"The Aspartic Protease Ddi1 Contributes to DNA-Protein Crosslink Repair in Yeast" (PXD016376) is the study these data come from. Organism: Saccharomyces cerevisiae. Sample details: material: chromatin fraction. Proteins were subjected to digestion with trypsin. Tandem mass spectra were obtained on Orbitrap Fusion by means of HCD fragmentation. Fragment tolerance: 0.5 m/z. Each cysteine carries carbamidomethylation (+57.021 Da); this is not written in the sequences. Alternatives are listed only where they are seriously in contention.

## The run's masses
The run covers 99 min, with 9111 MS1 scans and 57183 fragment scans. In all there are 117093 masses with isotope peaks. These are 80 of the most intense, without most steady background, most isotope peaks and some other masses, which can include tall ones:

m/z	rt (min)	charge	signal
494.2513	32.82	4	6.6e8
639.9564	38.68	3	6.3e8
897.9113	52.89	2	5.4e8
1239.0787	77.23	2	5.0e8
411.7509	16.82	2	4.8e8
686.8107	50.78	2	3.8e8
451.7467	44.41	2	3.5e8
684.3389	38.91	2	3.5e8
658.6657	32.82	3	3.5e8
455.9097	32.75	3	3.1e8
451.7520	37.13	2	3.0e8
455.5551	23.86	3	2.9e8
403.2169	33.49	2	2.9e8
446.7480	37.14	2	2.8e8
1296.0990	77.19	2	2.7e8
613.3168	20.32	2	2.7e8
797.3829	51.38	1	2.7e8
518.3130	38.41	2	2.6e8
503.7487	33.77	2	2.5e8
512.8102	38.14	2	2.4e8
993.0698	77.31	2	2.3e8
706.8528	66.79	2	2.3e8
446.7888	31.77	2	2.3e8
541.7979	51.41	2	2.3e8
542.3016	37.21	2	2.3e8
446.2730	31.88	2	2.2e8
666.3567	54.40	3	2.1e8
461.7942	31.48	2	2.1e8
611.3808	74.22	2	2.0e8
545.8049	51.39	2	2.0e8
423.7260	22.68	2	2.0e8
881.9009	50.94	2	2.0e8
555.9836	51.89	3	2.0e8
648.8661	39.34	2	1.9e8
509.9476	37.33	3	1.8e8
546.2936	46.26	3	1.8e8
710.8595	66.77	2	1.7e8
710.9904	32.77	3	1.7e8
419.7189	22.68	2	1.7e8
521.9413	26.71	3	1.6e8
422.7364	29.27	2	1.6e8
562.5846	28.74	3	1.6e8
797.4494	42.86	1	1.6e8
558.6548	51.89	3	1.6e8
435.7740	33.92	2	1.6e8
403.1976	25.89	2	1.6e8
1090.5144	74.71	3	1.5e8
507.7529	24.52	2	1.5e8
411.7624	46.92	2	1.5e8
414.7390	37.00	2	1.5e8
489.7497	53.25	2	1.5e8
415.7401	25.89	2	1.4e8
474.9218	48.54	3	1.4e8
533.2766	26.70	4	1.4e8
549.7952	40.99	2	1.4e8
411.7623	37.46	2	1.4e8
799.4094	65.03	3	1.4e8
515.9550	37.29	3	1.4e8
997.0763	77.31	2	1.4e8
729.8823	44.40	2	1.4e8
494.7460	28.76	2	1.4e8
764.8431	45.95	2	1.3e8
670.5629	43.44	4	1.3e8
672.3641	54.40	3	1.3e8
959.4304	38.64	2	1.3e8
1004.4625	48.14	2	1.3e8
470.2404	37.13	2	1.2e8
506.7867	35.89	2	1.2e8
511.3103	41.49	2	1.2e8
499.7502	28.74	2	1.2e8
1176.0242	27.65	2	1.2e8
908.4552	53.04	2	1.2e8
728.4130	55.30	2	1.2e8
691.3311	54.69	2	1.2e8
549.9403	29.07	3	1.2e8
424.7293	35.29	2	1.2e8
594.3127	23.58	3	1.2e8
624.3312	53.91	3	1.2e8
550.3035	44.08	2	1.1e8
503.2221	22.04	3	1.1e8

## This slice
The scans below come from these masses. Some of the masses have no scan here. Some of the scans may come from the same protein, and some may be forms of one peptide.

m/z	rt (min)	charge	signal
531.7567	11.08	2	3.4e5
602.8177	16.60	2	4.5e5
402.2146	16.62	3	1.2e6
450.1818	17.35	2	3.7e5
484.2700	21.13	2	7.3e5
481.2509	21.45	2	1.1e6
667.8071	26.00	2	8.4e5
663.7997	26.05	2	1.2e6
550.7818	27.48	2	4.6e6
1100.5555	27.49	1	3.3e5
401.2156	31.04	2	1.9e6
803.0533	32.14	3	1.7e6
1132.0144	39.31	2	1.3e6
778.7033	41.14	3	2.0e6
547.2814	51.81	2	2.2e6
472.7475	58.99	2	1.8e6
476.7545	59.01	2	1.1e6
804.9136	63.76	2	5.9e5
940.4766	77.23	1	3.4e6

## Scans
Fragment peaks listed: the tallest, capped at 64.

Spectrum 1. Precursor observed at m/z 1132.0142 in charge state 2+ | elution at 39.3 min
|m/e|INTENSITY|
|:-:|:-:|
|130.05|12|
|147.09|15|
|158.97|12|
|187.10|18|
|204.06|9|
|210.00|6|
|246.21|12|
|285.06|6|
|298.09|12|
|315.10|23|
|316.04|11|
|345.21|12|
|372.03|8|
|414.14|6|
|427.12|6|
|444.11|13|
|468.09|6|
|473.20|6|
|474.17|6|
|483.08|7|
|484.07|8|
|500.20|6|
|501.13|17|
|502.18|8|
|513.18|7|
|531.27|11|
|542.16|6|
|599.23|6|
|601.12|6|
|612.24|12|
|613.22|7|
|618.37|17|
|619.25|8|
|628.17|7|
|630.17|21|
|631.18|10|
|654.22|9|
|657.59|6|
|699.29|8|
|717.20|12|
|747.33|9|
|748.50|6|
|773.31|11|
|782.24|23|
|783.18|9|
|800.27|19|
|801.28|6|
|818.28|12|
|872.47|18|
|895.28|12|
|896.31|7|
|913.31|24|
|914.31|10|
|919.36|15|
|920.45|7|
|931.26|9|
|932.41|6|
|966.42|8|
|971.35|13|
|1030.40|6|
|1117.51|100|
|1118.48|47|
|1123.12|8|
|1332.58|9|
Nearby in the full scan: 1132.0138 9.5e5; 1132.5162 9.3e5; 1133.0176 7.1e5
Annotated peaks: 147.09 -> y1 +K; 246.21 -> y2 +V; 345.21 -> y3 +V; 474.17 -> y4 +E; 531.27 -> y5 +G; 618.37 -> y6 +S; 747.33 -> y7 +E; 919.36 -> y9 +GD; 1117.51 -> y11 +PT; 1332.58 -> y13 +NT; 187.10 -> b2 +DA; 315.10 -> b3 +Q; 372.03 -> b4 +G; 501.13 -> b5 +E; 630.17 -> b6 +E; 717.20 -> b7 +S; 818.28 -> b8 +T; 931.26 -> b9 +I; 130.05 -> y1-NH3; 513.18 -> y5-H2O; 298.09 -> b3-NH3; 483.08 -> b5-H2O; 484.07 -> b5-NH3; 612.24 -> b6-H2O; 699.29 -> b7-H2O; 800.27 -> b8-H2O; 913.31 -> b9-H2O; 158.97 -> a2; 473.20 -> a5; 1123.12 -> parent-H2O++; 502.18 -> b5 13C; 619.25 -> y6 13C; 631.18 -> b6 13C; 920.45 -> y9 13C; 932.41 -> b9 13C; 1118.48 -> y11 13C
Sequence: DAQGEESTINTPTGDESGEVVK
Posterior probability: 99%

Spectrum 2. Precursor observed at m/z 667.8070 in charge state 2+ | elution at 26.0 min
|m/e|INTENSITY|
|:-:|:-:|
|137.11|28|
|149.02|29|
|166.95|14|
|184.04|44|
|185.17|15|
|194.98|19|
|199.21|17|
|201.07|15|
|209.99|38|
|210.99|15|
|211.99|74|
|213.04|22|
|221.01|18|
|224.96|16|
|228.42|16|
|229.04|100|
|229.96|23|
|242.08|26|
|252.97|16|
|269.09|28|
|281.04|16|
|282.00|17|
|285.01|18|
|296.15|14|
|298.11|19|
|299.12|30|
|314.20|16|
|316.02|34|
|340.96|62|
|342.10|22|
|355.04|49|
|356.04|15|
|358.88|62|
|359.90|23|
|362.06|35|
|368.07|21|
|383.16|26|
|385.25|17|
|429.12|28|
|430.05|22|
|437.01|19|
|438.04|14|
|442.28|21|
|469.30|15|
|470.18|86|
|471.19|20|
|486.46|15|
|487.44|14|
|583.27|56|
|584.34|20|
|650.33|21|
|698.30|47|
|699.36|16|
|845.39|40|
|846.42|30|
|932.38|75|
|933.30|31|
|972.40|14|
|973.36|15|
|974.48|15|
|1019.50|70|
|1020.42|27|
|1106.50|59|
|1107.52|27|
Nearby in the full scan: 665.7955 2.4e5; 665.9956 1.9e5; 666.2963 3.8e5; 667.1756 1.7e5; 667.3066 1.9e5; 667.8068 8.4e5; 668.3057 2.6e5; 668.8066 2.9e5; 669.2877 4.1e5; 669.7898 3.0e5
Annotated peaks: 269.09 -> y2 +NK(+8); 383.16 -> y3 +N; 470.18 -> y4 +S; 583.27 -> y5 +I; 698.30 -> y6 +D; 845.39 -> y7 +F; 932.38 -> y8 +S; 1019.50 -> y9 +S; 1106.50 -> y10 +S; 229.04 -> b2 +NN; 316.02 -> b3 +S; 137.11 -> y1-H2O; 211.99 -> b2-NH3; 298.11 -> b3-H2O; 299.12 -> b3-NH3; 201.07 -> a2; 471.19 -> y4 13C; 584.34 -> y5 13C; 699.36 -> y6 13C; 933.30 -> y8 13C; 1020.42 -> y9 13C; 1107.52 -> y10 13C
Sequence: NNSSSFDISNNK(+8)
Posterior probability: 99%

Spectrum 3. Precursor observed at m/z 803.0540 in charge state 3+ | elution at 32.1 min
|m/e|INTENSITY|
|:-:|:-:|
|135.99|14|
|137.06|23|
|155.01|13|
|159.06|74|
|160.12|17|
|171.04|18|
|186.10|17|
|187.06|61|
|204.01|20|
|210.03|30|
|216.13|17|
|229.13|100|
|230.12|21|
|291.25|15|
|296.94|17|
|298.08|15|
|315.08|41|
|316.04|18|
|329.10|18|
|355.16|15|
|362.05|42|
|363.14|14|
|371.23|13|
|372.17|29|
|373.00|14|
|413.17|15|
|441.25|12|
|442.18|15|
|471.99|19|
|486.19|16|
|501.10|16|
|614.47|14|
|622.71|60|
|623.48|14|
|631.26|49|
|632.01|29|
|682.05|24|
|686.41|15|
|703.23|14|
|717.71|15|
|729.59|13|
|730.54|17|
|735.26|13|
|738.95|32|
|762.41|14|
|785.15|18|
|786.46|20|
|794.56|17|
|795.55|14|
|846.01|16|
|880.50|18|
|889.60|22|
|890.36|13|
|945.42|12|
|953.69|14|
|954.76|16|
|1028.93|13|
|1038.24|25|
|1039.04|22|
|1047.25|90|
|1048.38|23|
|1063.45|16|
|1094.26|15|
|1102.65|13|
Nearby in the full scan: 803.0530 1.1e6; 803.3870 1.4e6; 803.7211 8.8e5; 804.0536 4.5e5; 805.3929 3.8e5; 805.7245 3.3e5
Against scan 1, this peptide measures about 144.13 Da heavier. The peaks in common include that scan's b2, b3, b4 and b5. Shifted by that mass: that scan's y1 to 291.25 (y2 here), y6 to 762.41 (y7 here), y9 to 1063.45 (y10 here).
Annotated peaks: 155.01 -> y1 +K(+8); 291.25 -> y2 +K(+8); 762.41 -> y7; 1063.45 -> y10 +GDE; 631.26 -> y12++ +PT; 682.05 -> y13++ +T; 738.95 -> y14++ +N; 846.01 -> y16++ +TI; 889.60 -> y17++ +S; 1047.25 -> y20++ +GEE; 187.06 -> b2 +DA; 315.08 -> b3 +Q; 372.17 -> b4 +G; 501.10 -> b5 +E; 622.71 -> b12++; 355.16 -> b4-NH3; 159.06 -> a2
Sequence: DAQGEESTINTPTGDESGEVVK(+8)K(+8)
Posterior probability: 99%

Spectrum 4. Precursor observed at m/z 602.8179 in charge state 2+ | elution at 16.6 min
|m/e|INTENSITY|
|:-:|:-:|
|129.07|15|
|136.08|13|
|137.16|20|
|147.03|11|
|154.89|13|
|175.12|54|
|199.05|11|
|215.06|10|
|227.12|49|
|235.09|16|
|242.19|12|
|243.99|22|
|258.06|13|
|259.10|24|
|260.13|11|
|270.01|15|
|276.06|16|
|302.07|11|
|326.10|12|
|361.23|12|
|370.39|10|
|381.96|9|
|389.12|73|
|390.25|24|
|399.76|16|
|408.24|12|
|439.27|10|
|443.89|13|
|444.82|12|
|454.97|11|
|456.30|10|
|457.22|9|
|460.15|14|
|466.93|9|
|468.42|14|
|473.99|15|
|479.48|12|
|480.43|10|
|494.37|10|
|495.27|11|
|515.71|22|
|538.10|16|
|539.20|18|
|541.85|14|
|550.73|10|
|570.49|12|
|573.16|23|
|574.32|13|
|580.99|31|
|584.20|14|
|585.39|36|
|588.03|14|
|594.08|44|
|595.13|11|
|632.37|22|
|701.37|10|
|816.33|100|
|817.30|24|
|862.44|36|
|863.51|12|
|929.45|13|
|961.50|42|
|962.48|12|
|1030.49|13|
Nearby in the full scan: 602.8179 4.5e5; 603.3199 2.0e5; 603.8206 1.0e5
Annotated peaks: 175.12 -> y1 +R; 276.06 -> y2 +T; 389.12 -> y3 +I; 632.37 -> y5 +QD; 862.44 -> y7 +TE; 961.50 -> y8 +V; 243.99 -> b2 +SR; 573.16 -> b5 +VTE; 701.37 -> b6 +Q; 816.33 -> b7 +D; 929.45 -> b8 +I; 1030.49 -> b9 +T; 258.06 -> y2-H2O; 259.10 -> y2-NH3; 227.12 -> b2-NH3; 326.10 -> b3-NH3; 594.08 -> parent-H2O++; 390.25 -> y3 13C; 817.30 -> b7 13C; 863.51 -> y7 13C; 962.48 -> y8 13C
Sequence: SRVTEQDITR
Posterior probability: 99%

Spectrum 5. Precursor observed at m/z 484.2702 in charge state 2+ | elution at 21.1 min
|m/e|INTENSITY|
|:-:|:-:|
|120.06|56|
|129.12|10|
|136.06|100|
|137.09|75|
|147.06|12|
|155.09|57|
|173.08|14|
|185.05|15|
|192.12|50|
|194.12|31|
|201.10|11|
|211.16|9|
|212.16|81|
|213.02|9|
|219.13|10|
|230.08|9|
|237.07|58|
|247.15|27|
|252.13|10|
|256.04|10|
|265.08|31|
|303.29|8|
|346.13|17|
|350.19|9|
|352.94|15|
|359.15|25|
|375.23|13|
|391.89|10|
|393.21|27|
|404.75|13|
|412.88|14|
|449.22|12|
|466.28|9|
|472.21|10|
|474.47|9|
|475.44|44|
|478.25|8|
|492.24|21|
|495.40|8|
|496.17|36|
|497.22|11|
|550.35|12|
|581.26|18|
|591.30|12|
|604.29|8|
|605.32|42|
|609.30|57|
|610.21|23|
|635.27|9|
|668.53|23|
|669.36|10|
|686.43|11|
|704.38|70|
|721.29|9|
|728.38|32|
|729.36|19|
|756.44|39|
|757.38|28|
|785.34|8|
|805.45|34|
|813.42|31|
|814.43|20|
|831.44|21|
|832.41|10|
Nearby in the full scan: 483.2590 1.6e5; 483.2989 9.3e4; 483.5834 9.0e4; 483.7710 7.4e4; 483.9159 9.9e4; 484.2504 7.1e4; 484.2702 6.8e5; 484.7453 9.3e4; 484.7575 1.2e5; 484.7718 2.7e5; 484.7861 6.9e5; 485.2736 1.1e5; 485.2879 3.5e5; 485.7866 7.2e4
Annotated peaks: 155.09 -> y1 +K(+8); 212.16 -> y2 +G; 359.15 -> y3 +F; 472.21 -> y4 +L; 496.17 -> b4; 609.30 -> b5 +L; 756.44 -> b6 +F; 813.42 -> b7 +G; 194.12 -> y2-H2O; 350.19 -> b3-NH3; 478.25 -> b4-H2O; 591.30 -> b5-H2O; 475.44 -> parent-H2O++; 120.06 -> imm. F; 497.22 -> b4 13C; 610.21 -> b5 13C; 814.43 -> b7 13C
Sequence: R(+10)EAELFGK(+8)
Posterior probability: 98%

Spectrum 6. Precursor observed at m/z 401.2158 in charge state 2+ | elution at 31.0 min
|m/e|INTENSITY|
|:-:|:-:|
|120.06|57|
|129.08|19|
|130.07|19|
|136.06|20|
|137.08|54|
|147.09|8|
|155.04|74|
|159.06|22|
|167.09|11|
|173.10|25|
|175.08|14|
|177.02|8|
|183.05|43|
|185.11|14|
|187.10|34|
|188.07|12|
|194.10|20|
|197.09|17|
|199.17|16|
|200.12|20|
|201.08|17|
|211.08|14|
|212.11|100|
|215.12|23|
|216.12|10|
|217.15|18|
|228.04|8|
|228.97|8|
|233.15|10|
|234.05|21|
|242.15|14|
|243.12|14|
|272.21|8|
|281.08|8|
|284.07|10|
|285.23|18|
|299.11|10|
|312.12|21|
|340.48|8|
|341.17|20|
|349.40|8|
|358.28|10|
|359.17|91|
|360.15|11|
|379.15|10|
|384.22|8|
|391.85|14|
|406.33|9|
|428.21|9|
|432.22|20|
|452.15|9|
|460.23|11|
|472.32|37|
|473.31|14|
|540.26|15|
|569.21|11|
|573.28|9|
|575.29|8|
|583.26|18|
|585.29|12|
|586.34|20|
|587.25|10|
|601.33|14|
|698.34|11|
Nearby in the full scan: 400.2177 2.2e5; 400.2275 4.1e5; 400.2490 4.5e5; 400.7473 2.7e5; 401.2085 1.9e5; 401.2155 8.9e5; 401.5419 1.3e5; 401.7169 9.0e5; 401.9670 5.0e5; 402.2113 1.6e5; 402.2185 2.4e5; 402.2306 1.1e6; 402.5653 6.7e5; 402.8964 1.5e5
Compared with scan 5, this peptide measures about 166.11 Da lighter. Recurring here: scan 5's y1, y2, y3 and y4.
Annotated peaks: 155.04 -> y1 +K(+8); 212.11 -> y2 +G; 359.17 -> y3 +F; 472.32 -> y4 +L; 601.33 -> y5 +E; 201.08 -> b2 +EA; 137.08 -> y1-H2O; 194.10 -> y2-H2O; 341.17 -> y3-H2O; 583.26 -> y5-H2O; 183.05 -> b2-H2O; 312.12 -> b3-H2O; 173.10 -> a2; 120.06 -> imm. F; 360.15 -> y3 13C; 473.31 -> y4 13C
Sequence: EAELFGK(+8)
Posterior probability: 99%

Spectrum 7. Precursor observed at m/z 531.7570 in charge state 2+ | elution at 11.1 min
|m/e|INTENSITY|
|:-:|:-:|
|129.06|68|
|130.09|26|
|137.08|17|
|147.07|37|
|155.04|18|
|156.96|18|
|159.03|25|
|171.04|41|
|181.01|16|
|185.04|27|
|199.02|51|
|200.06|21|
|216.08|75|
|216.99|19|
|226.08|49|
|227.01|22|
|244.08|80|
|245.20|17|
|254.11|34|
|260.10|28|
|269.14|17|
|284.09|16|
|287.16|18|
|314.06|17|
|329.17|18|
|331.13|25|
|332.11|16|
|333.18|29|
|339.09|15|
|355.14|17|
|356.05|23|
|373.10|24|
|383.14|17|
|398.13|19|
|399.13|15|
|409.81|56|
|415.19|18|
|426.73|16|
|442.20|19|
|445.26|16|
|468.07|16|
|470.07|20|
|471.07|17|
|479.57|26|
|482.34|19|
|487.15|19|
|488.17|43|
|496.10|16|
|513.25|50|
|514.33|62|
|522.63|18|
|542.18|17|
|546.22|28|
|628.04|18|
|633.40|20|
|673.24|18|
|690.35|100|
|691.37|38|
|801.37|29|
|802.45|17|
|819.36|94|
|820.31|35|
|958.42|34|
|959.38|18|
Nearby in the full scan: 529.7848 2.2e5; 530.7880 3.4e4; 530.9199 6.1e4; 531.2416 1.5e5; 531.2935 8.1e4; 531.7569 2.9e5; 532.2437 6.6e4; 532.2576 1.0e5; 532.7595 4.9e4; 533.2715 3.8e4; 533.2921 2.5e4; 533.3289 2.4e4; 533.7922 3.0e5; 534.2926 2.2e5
Annotated peaks: 147.07 -> y1 +K; 260.10 -> y2 +L; 331.13 -> y3 +A; 445.26 -> y4 +N; 546.22 -> y5 +T; 633.40 -> y6 +S; 690.35 -> y7 +G; 819.36 -> y8 +E; 244.08 -> b2 +NE; 373.10 -> b3 +E; 129.06 -> y1-H2O; 801.37 -> y8-H2O; 226.08 -> b2-H2O; 355.14 -> b3-H2O; 356.05 -> b3-NH3; 216.08 -> a2; 522.63 -> parent-H2O++; 691.37 -> y7 13C; 802.45 -> y8-H2O 13C; 820.31 -> y8 13C
Sequence: NEEGSTNALK
Posterior probability: 99%

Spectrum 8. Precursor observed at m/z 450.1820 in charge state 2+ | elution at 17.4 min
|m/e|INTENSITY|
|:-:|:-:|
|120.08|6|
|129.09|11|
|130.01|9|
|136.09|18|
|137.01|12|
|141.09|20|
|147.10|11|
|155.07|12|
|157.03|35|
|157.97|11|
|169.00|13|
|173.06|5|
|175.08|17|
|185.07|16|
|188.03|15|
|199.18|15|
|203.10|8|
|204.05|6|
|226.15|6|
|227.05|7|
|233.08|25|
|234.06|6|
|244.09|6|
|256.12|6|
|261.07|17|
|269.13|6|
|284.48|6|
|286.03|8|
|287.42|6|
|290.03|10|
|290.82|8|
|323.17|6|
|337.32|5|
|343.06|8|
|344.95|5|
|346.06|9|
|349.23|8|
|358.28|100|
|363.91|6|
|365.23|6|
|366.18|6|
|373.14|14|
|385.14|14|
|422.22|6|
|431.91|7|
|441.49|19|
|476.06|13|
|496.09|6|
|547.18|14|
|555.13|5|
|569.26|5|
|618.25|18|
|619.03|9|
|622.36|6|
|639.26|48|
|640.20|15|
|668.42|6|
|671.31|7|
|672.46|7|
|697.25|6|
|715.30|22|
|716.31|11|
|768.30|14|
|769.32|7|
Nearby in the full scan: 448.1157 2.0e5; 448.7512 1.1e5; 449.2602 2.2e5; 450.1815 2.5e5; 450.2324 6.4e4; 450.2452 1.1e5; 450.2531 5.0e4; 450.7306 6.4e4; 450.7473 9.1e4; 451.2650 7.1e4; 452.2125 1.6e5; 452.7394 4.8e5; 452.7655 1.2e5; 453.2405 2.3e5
Annotated peaks: 175.08 -> y1 +R; 290.03 -> y2 +D; 476.06 -> y4 +GE; 639.26 -> y5 +Y; 768.30 -> y6 +E; 261.07 -> b2 +ME; 157.03 -> y1-H2O; 233.08 -> a2; 697.25 -> a6; 136.09 -> imm. Y; 640.20 -> y5 13C; 769.32 -> y6 13C
Sequence: MEYGEDR
Posterior probability: 99%

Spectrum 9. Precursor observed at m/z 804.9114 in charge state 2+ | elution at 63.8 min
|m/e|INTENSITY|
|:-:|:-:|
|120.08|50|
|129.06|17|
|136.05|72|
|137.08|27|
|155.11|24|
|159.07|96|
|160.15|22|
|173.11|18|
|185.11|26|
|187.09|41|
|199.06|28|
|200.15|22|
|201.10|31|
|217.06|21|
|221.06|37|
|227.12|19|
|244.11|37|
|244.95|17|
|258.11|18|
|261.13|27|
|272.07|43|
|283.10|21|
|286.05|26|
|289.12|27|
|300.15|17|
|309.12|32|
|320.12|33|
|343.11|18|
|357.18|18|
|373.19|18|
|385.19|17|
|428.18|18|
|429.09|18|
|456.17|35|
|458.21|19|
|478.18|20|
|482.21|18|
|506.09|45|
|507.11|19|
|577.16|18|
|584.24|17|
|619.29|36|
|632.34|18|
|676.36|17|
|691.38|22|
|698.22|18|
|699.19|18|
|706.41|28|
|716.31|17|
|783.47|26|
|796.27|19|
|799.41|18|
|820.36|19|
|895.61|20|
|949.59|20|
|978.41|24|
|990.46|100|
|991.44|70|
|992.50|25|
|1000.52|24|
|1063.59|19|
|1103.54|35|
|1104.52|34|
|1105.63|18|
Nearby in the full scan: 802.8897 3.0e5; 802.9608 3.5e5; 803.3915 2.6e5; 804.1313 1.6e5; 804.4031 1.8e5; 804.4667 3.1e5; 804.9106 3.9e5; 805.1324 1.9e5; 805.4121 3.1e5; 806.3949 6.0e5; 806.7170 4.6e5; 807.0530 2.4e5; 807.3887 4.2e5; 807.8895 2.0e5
Annotated peaks: 155.11 -> y1 +K(+8); 357.18 -> y3 +TT; 706.41 -> y6 +SFD; 990.46 -> y9 +GNL; 1103.54 -> y10 +I; 221.06 -> b2 +YG; 320.12 -> b3 +V; 506.09 -> b4 +W; 676.36 -> b6 +IG; 478.18 -> a4; 619.29 -> y5 or b5; 120.08 -> imm. F; 159.07 -> imm. W; 507.11 -> b4 13C; 991.44 -> y9 13C
Sequence: YGVWIGNLSFDTTK(+8)
Posterior probability: 99%

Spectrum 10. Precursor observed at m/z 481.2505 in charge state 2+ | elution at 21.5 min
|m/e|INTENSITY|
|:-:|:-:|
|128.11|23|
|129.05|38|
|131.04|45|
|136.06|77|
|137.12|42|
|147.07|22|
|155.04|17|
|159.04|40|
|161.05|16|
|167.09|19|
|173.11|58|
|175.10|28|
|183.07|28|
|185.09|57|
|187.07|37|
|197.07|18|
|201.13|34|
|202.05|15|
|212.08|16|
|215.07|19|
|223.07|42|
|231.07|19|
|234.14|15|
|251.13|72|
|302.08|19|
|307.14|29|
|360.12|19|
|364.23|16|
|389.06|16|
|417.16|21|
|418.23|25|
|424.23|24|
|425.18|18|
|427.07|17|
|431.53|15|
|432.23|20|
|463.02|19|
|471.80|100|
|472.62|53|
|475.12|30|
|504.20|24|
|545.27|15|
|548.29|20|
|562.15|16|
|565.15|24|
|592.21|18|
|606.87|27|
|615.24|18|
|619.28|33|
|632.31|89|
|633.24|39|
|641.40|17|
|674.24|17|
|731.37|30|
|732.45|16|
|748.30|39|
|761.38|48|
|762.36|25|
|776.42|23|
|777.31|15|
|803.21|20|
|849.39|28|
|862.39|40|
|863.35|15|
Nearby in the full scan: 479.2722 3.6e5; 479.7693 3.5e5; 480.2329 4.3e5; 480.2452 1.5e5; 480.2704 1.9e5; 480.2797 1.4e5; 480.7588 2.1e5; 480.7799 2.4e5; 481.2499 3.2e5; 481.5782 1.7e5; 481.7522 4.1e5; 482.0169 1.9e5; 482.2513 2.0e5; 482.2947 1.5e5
Against scan 4, the neutral mass is about 243.13 Da lighter. Shared peaks include that scan's y1, y5 and y7.
Annotated peaks: 175.10 -> y1 +R; 504.20 -> y4 +DIT; 632.31 -> y5 +Q; 761.38 -> y6 +E; 862.39 -> y7 +T; 201.13 -> b2 +VT; 183.07 -> b2-H2O; 173.11 -> a2; 302.08 -> a3; 545.27 -> a5; 633.24 -> y5 13C; 762.36 -> y6 13C; 863.35 -> y7 13C
Sequence: VTEQDITR
Posterior probability: 99%

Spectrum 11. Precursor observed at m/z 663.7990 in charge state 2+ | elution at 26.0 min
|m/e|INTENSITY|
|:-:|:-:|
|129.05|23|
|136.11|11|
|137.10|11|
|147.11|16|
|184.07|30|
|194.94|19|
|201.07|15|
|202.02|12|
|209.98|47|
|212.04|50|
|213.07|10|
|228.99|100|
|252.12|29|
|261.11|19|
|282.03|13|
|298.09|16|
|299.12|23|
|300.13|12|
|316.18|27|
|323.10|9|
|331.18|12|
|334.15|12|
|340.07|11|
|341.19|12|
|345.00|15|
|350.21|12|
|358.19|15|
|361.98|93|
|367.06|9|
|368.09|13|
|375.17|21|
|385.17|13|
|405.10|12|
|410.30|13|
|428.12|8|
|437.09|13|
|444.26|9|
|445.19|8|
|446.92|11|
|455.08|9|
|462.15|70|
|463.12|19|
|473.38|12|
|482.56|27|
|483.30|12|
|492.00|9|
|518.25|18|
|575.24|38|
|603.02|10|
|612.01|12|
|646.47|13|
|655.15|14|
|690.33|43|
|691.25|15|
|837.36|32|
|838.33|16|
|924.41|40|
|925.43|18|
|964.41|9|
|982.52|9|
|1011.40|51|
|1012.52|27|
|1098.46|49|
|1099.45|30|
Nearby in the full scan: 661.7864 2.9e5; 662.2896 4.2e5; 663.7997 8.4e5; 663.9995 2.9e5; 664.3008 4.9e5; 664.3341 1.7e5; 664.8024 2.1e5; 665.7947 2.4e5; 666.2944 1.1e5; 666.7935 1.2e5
Compared with scan 2, this peptide measures about 8.02 Da lighter. The peaks in common include scan 2's b2 and b3. Shifted by that mass: scan 2's y2 to 261.11, y3 to 375.17, y4 to 462.15, y5 to 575.24, y6 to 690.33.
Annotated peaks: 147.11 -> y1 +K; 261.11 -> y2 +N; 375.17 -> y3 +N; 462.15 -> y4 +S; 575.24 -> y5 +I; 690.33 -> y6 +D; 837.36 -> y7 +F; 924.41 -> y8 +S; 1011.40 -> y9 +S; 1098.46 -> y10 +S; 228.99 -> b2 +NN; 316.18 -> b3 +S; 129.05 -> y1-H2O; 212.04 -> b2-NH3; 298.09 -> b3-H2O; 299.12 -> b3-NH3; 385.17 -> b4-H2O; 201.07 -> a2; 463.12 -> y4 13C; 691.25 -> y6 13C; 838.33 -> y7 13C; 925.43 -> y8 13C; 1012.52 -> y9 13C; 1099.45 -> y10 13C
Sequence: NNSSSFDISNNK
Posterior probability: 99%

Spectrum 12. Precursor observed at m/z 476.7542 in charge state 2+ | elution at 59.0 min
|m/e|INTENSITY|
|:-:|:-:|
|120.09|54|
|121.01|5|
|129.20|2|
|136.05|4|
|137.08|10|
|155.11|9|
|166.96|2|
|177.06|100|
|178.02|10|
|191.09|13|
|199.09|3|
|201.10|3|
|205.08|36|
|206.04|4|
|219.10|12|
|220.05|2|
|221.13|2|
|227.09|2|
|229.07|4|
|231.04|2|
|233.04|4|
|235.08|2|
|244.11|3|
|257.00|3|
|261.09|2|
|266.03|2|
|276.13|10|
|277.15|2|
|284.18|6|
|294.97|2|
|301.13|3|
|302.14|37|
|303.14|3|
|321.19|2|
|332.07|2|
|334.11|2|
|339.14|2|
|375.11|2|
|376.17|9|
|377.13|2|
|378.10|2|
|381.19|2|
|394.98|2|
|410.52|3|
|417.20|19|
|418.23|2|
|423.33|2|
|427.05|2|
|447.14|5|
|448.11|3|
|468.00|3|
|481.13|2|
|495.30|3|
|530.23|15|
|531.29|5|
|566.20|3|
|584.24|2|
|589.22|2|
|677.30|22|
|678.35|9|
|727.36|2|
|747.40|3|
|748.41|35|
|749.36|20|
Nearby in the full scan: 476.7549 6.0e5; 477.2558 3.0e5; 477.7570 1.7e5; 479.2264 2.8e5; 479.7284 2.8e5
Annotated peaks: 155.11 -> y1 +K(+8); 302.14 -> y2 +F; 417.20 -> y3 +D; 530.23 -> y4 +I; 677.30 -> y5 +F; 748.41 -> y6 +A; 205.08 -> b2 +GF; 276.13 -> b3 +A; 137.08 -> y1-H2O; 284.18 -> y2-H2O; 177.06 -> a2; 120.09 -> imm. F; 418.23 -> y3 13C; 531.29 -> y4 13C; 678.35 -> y5 13C; 749.36 -> y6 13C
Sequence: GFAFIDFK(+8)
Posterior probability: 99%

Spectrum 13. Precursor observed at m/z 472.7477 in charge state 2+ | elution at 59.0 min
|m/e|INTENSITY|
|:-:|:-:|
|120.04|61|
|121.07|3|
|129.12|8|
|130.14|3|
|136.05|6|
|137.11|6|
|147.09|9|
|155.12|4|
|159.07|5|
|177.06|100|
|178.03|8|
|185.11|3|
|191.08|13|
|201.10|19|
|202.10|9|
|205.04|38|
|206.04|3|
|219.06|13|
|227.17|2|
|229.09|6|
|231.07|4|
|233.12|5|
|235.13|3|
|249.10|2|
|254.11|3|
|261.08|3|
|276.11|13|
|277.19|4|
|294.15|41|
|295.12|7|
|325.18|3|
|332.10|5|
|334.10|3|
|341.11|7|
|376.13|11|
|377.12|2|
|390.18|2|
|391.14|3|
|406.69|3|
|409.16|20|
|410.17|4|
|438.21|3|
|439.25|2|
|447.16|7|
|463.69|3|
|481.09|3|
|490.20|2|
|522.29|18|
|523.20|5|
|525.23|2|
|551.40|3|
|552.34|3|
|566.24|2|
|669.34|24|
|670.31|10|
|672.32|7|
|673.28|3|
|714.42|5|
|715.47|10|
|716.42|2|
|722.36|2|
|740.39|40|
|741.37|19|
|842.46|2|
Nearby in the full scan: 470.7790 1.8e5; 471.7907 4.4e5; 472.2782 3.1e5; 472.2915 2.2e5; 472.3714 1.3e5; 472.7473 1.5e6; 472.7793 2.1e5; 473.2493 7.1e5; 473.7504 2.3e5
Against scan 12, this peptide measures about 8.01 Da lighter. The peaks in common include that scan's b2 and b3. Shifted by that mass: scan 12's y1 to 147.09, y2 to 294.15, y3 to 409.16, y4 to 522.29, y5 to 669.34.
Annotated peaks: 147.09 -> y1 +K; 294.15 -> y2 +F; 409.16 -> y3 +D; 522.29 -> y4 +I; 669.34 -> y5 +F; 740.39 -> y6 +A; 205.04 -> b2 +GF; 276.11 -> b3 +A; 129.12 -> y1-H2O; 391.14 -> y3-H2O; 722.36 -> y6-H2O; 177.06 -> a2; 120.04 -> imm. F; 410.17 -> y3 13C; 523.20 -> y4 13C; 670.31 -> y5 13C; 741.37 -> y6 13C
Sequence: GFAFIDFK
Posterior probability: 99%

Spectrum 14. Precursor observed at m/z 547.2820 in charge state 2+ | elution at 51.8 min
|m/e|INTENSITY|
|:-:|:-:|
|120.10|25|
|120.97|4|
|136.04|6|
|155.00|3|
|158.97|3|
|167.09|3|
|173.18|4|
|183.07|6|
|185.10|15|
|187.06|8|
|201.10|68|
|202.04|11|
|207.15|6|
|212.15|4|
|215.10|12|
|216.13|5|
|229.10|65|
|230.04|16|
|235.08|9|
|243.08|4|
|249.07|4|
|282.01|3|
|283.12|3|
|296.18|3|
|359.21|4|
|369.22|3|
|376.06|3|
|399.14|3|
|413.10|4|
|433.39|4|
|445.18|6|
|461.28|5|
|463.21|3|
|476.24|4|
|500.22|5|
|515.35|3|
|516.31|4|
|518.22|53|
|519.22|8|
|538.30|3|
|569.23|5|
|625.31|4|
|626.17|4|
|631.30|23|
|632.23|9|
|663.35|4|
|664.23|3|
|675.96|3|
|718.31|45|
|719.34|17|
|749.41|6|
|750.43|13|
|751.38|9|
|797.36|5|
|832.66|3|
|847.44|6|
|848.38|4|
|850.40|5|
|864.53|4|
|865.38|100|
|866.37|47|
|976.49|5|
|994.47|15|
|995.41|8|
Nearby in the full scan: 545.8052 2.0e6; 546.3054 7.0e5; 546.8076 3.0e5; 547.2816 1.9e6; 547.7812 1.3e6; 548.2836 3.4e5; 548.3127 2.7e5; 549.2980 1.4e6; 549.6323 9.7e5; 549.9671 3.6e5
Annotated peaks: 185.10 -> y1 +R(+10); 461.28 -> y3 +FE; 518.22 -> y4 +G; 631.30 -> y5 +I; 718.31 -> y6 +S; 865.38 -> y7 +F; 994.47 -> y8 +E; 229.10 -> b2 +VE; 376.06 -> b3 +F; 463.21 -> b4 +S; 167.09 -> y1-H2O; 296.18 -> y2-H2O; 500.22 -> y4-H2O; 847.44 -> y7-H2O; 976.49 -> y8-H2O; 445.18 -> b4-H2O; 201.10 -> a2; 538.30 -> parent-H2O++; 120.10 -> imm. F; 519.22 -> y4 13C; 632.23 -> y5 13C; 719.34 -> y6 13C; 866.37 -> y7 13C; 995.41 -> y8 13C
Sequence: VEFSIGFER(+10)
Posterior probability: 99%

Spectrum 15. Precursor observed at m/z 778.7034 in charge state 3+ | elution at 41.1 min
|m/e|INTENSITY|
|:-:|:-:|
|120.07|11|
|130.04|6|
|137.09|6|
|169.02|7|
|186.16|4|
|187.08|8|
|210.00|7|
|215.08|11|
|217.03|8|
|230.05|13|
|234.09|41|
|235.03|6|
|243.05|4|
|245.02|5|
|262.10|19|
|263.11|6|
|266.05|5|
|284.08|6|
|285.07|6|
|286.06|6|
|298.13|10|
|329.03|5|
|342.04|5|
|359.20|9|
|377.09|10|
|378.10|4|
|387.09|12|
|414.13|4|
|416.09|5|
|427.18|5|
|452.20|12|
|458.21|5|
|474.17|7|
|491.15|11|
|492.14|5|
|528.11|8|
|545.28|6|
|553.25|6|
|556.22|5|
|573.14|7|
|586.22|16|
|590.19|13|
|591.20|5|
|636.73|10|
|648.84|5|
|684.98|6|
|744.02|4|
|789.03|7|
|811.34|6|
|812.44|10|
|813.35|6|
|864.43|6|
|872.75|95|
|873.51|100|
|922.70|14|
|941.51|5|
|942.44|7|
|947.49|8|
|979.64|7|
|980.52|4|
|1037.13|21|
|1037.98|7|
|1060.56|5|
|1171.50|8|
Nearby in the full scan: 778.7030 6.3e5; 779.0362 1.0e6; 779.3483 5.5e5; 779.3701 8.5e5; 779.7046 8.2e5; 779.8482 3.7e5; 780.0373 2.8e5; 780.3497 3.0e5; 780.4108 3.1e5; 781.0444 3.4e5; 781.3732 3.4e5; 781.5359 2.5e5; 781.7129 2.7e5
Annotated peaks: 284.08 -> y2 +EK(+8); 452.20 -> y4 +PA; 553.25 -> y5 +T; 811.34 -> y7 +EE; 947.49 -> y8 +K(+8); 1060.56 -> y9 +I; 789.03 -> y13++; 872.75 -> y15++ +PA; 922.70 -> y16++ +V; 979.64 -> y17++ +N; 1037.13 -> y18++ +D; 262.10 -> b2 +NF; 377.09 -> b3 +D; 491.15 -> b4 +N; 590.19 -> b5 +V; 137.09 -> y1-H2O; 266.05 -> y2-H2O; 586.22 -> y10-H2O++; 245.02 -> b2-NH3; 234.09 -> a2; 120.07 -> imm. F; 492.14 -> b4 13C; 591.20 -> b5 13C
Sequence: NFDNVPAEEEEIK(+8)EETPAEK(+8)
Posterior probability: 99%

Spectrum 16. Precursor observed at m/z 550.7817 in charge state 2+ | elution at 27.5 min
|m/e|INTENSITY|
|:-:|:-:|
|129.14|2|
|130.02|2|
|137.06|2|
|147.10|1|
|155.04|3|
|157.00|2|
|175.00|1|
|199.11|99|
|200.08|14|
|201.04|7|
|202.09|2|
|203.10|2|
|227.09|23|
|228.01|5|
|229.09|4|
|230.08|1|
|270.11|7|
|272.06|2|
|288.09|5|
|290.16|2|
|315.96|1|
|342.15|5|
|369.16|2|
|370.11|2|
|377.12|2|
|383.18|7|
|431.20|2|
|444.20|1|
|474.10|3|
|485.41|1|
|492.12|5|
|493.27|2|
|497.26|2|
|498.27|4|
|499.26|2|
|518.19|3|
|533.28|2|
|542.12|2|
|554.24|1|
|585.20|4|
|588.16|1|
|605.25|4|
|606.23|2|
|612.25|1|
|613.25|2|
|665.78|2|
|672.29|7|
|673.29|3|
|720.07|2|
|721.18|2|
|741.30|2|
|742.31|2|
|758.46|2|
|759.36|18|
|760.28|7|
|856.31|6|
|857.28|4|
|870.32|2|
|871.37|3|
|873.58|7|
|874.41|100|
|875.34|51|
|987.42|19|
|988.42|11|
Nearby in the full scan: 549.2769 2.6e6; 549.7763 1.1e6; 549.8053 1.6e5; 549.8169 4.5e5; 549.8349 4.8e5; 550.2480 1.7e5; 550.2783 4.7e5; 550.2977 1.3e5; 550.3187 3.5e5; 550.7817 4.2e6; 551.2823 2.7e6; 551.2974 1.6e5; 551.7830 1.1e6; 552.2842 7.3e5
Annotated peaks: 155.04 -> y1 +K(+8); 270.11 -> y2 +D; 383.18 -> y3 +L; 672.29 -> y6 +SSD; 759.36 -> y7 +S; 874.41 -> y8 +D; 987.42 -> y9 +I; 227.09 -> b2 +II; 342.15 -> b3 +D; 137.06 -> y1-H2O; 741.30 -> y7-H2O; 856.31 -> y8-H2O; 199.11 -> a2; 673.29 -> y6 13C; 760.28 -> y7 13C; 875.34 -> y8 13C; 988.42 -> y9 13C
Sequence: IIDSSSDLDK(+8)
Posterior probability: 99%

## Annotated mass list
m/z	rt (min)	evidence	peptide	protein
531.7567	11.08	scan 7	NEEGSTNALK	NOP13
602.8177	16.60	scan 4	SRVTEQDITR	NOP13
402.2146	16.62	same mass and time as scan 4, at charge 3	SRVTEQDITR	NOP13
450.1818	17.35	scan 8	MEYGEDR	NOP13
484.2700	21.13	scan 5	R(+10)EAELFGK(+8)	CDC60
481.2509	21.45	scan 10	VTEQDITR	NOP13
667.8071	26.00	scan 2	NNSSSFDISNNK(+8)	NOP13
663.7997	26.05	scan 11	NNSSSFDISNNK	NOP13
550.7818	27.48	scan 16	IIDSSSDLDK(+8)	CDC60
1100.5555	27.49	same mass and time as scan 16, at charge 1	IIDSSSDLDK(+8)	CDC60
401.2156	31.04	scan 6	EAELFGK(+8)	CDC60
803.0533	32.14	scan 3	DAQGEESTINTPTGDESGEVVK(+8)K(+8)	NOP13
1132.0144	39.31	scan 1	DAQGEESTINTPTGDESGEVVK	NOP13
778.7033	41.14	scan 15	NFDNVPAEEEEIK(+8)EETPAEK(+8)	CDC60
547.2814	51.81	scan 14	VEFSIGFER(+10)	CDC60
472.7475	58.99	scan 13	GFAFIDFK	NOP13
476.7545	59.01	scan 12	GFAFIDFK(+8)	NOP13
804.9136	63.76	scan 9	YGVWIGNLSFDTTK(+8)	NOP13
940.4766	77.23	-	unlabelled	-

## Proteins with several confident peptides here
- Scans 1, 2, 3, 4, 7, 8, 9, 10, 11, 12 and 13: 9 peptides of Nucleolar protein 13 (NOP13, P53883). These scans cover residues 95-117, 125-138, 157-166, 281-298, 312-318 and 333-344 of its 403 residues.
- Scans 5, 6, 14, 15 and 16: 5 peptides of Leucine--tRNA ligase, cytoplasmic (CDC60, P26637). These scans cover residues 83-91, 119-146 and 295-304 of its 1090 residues.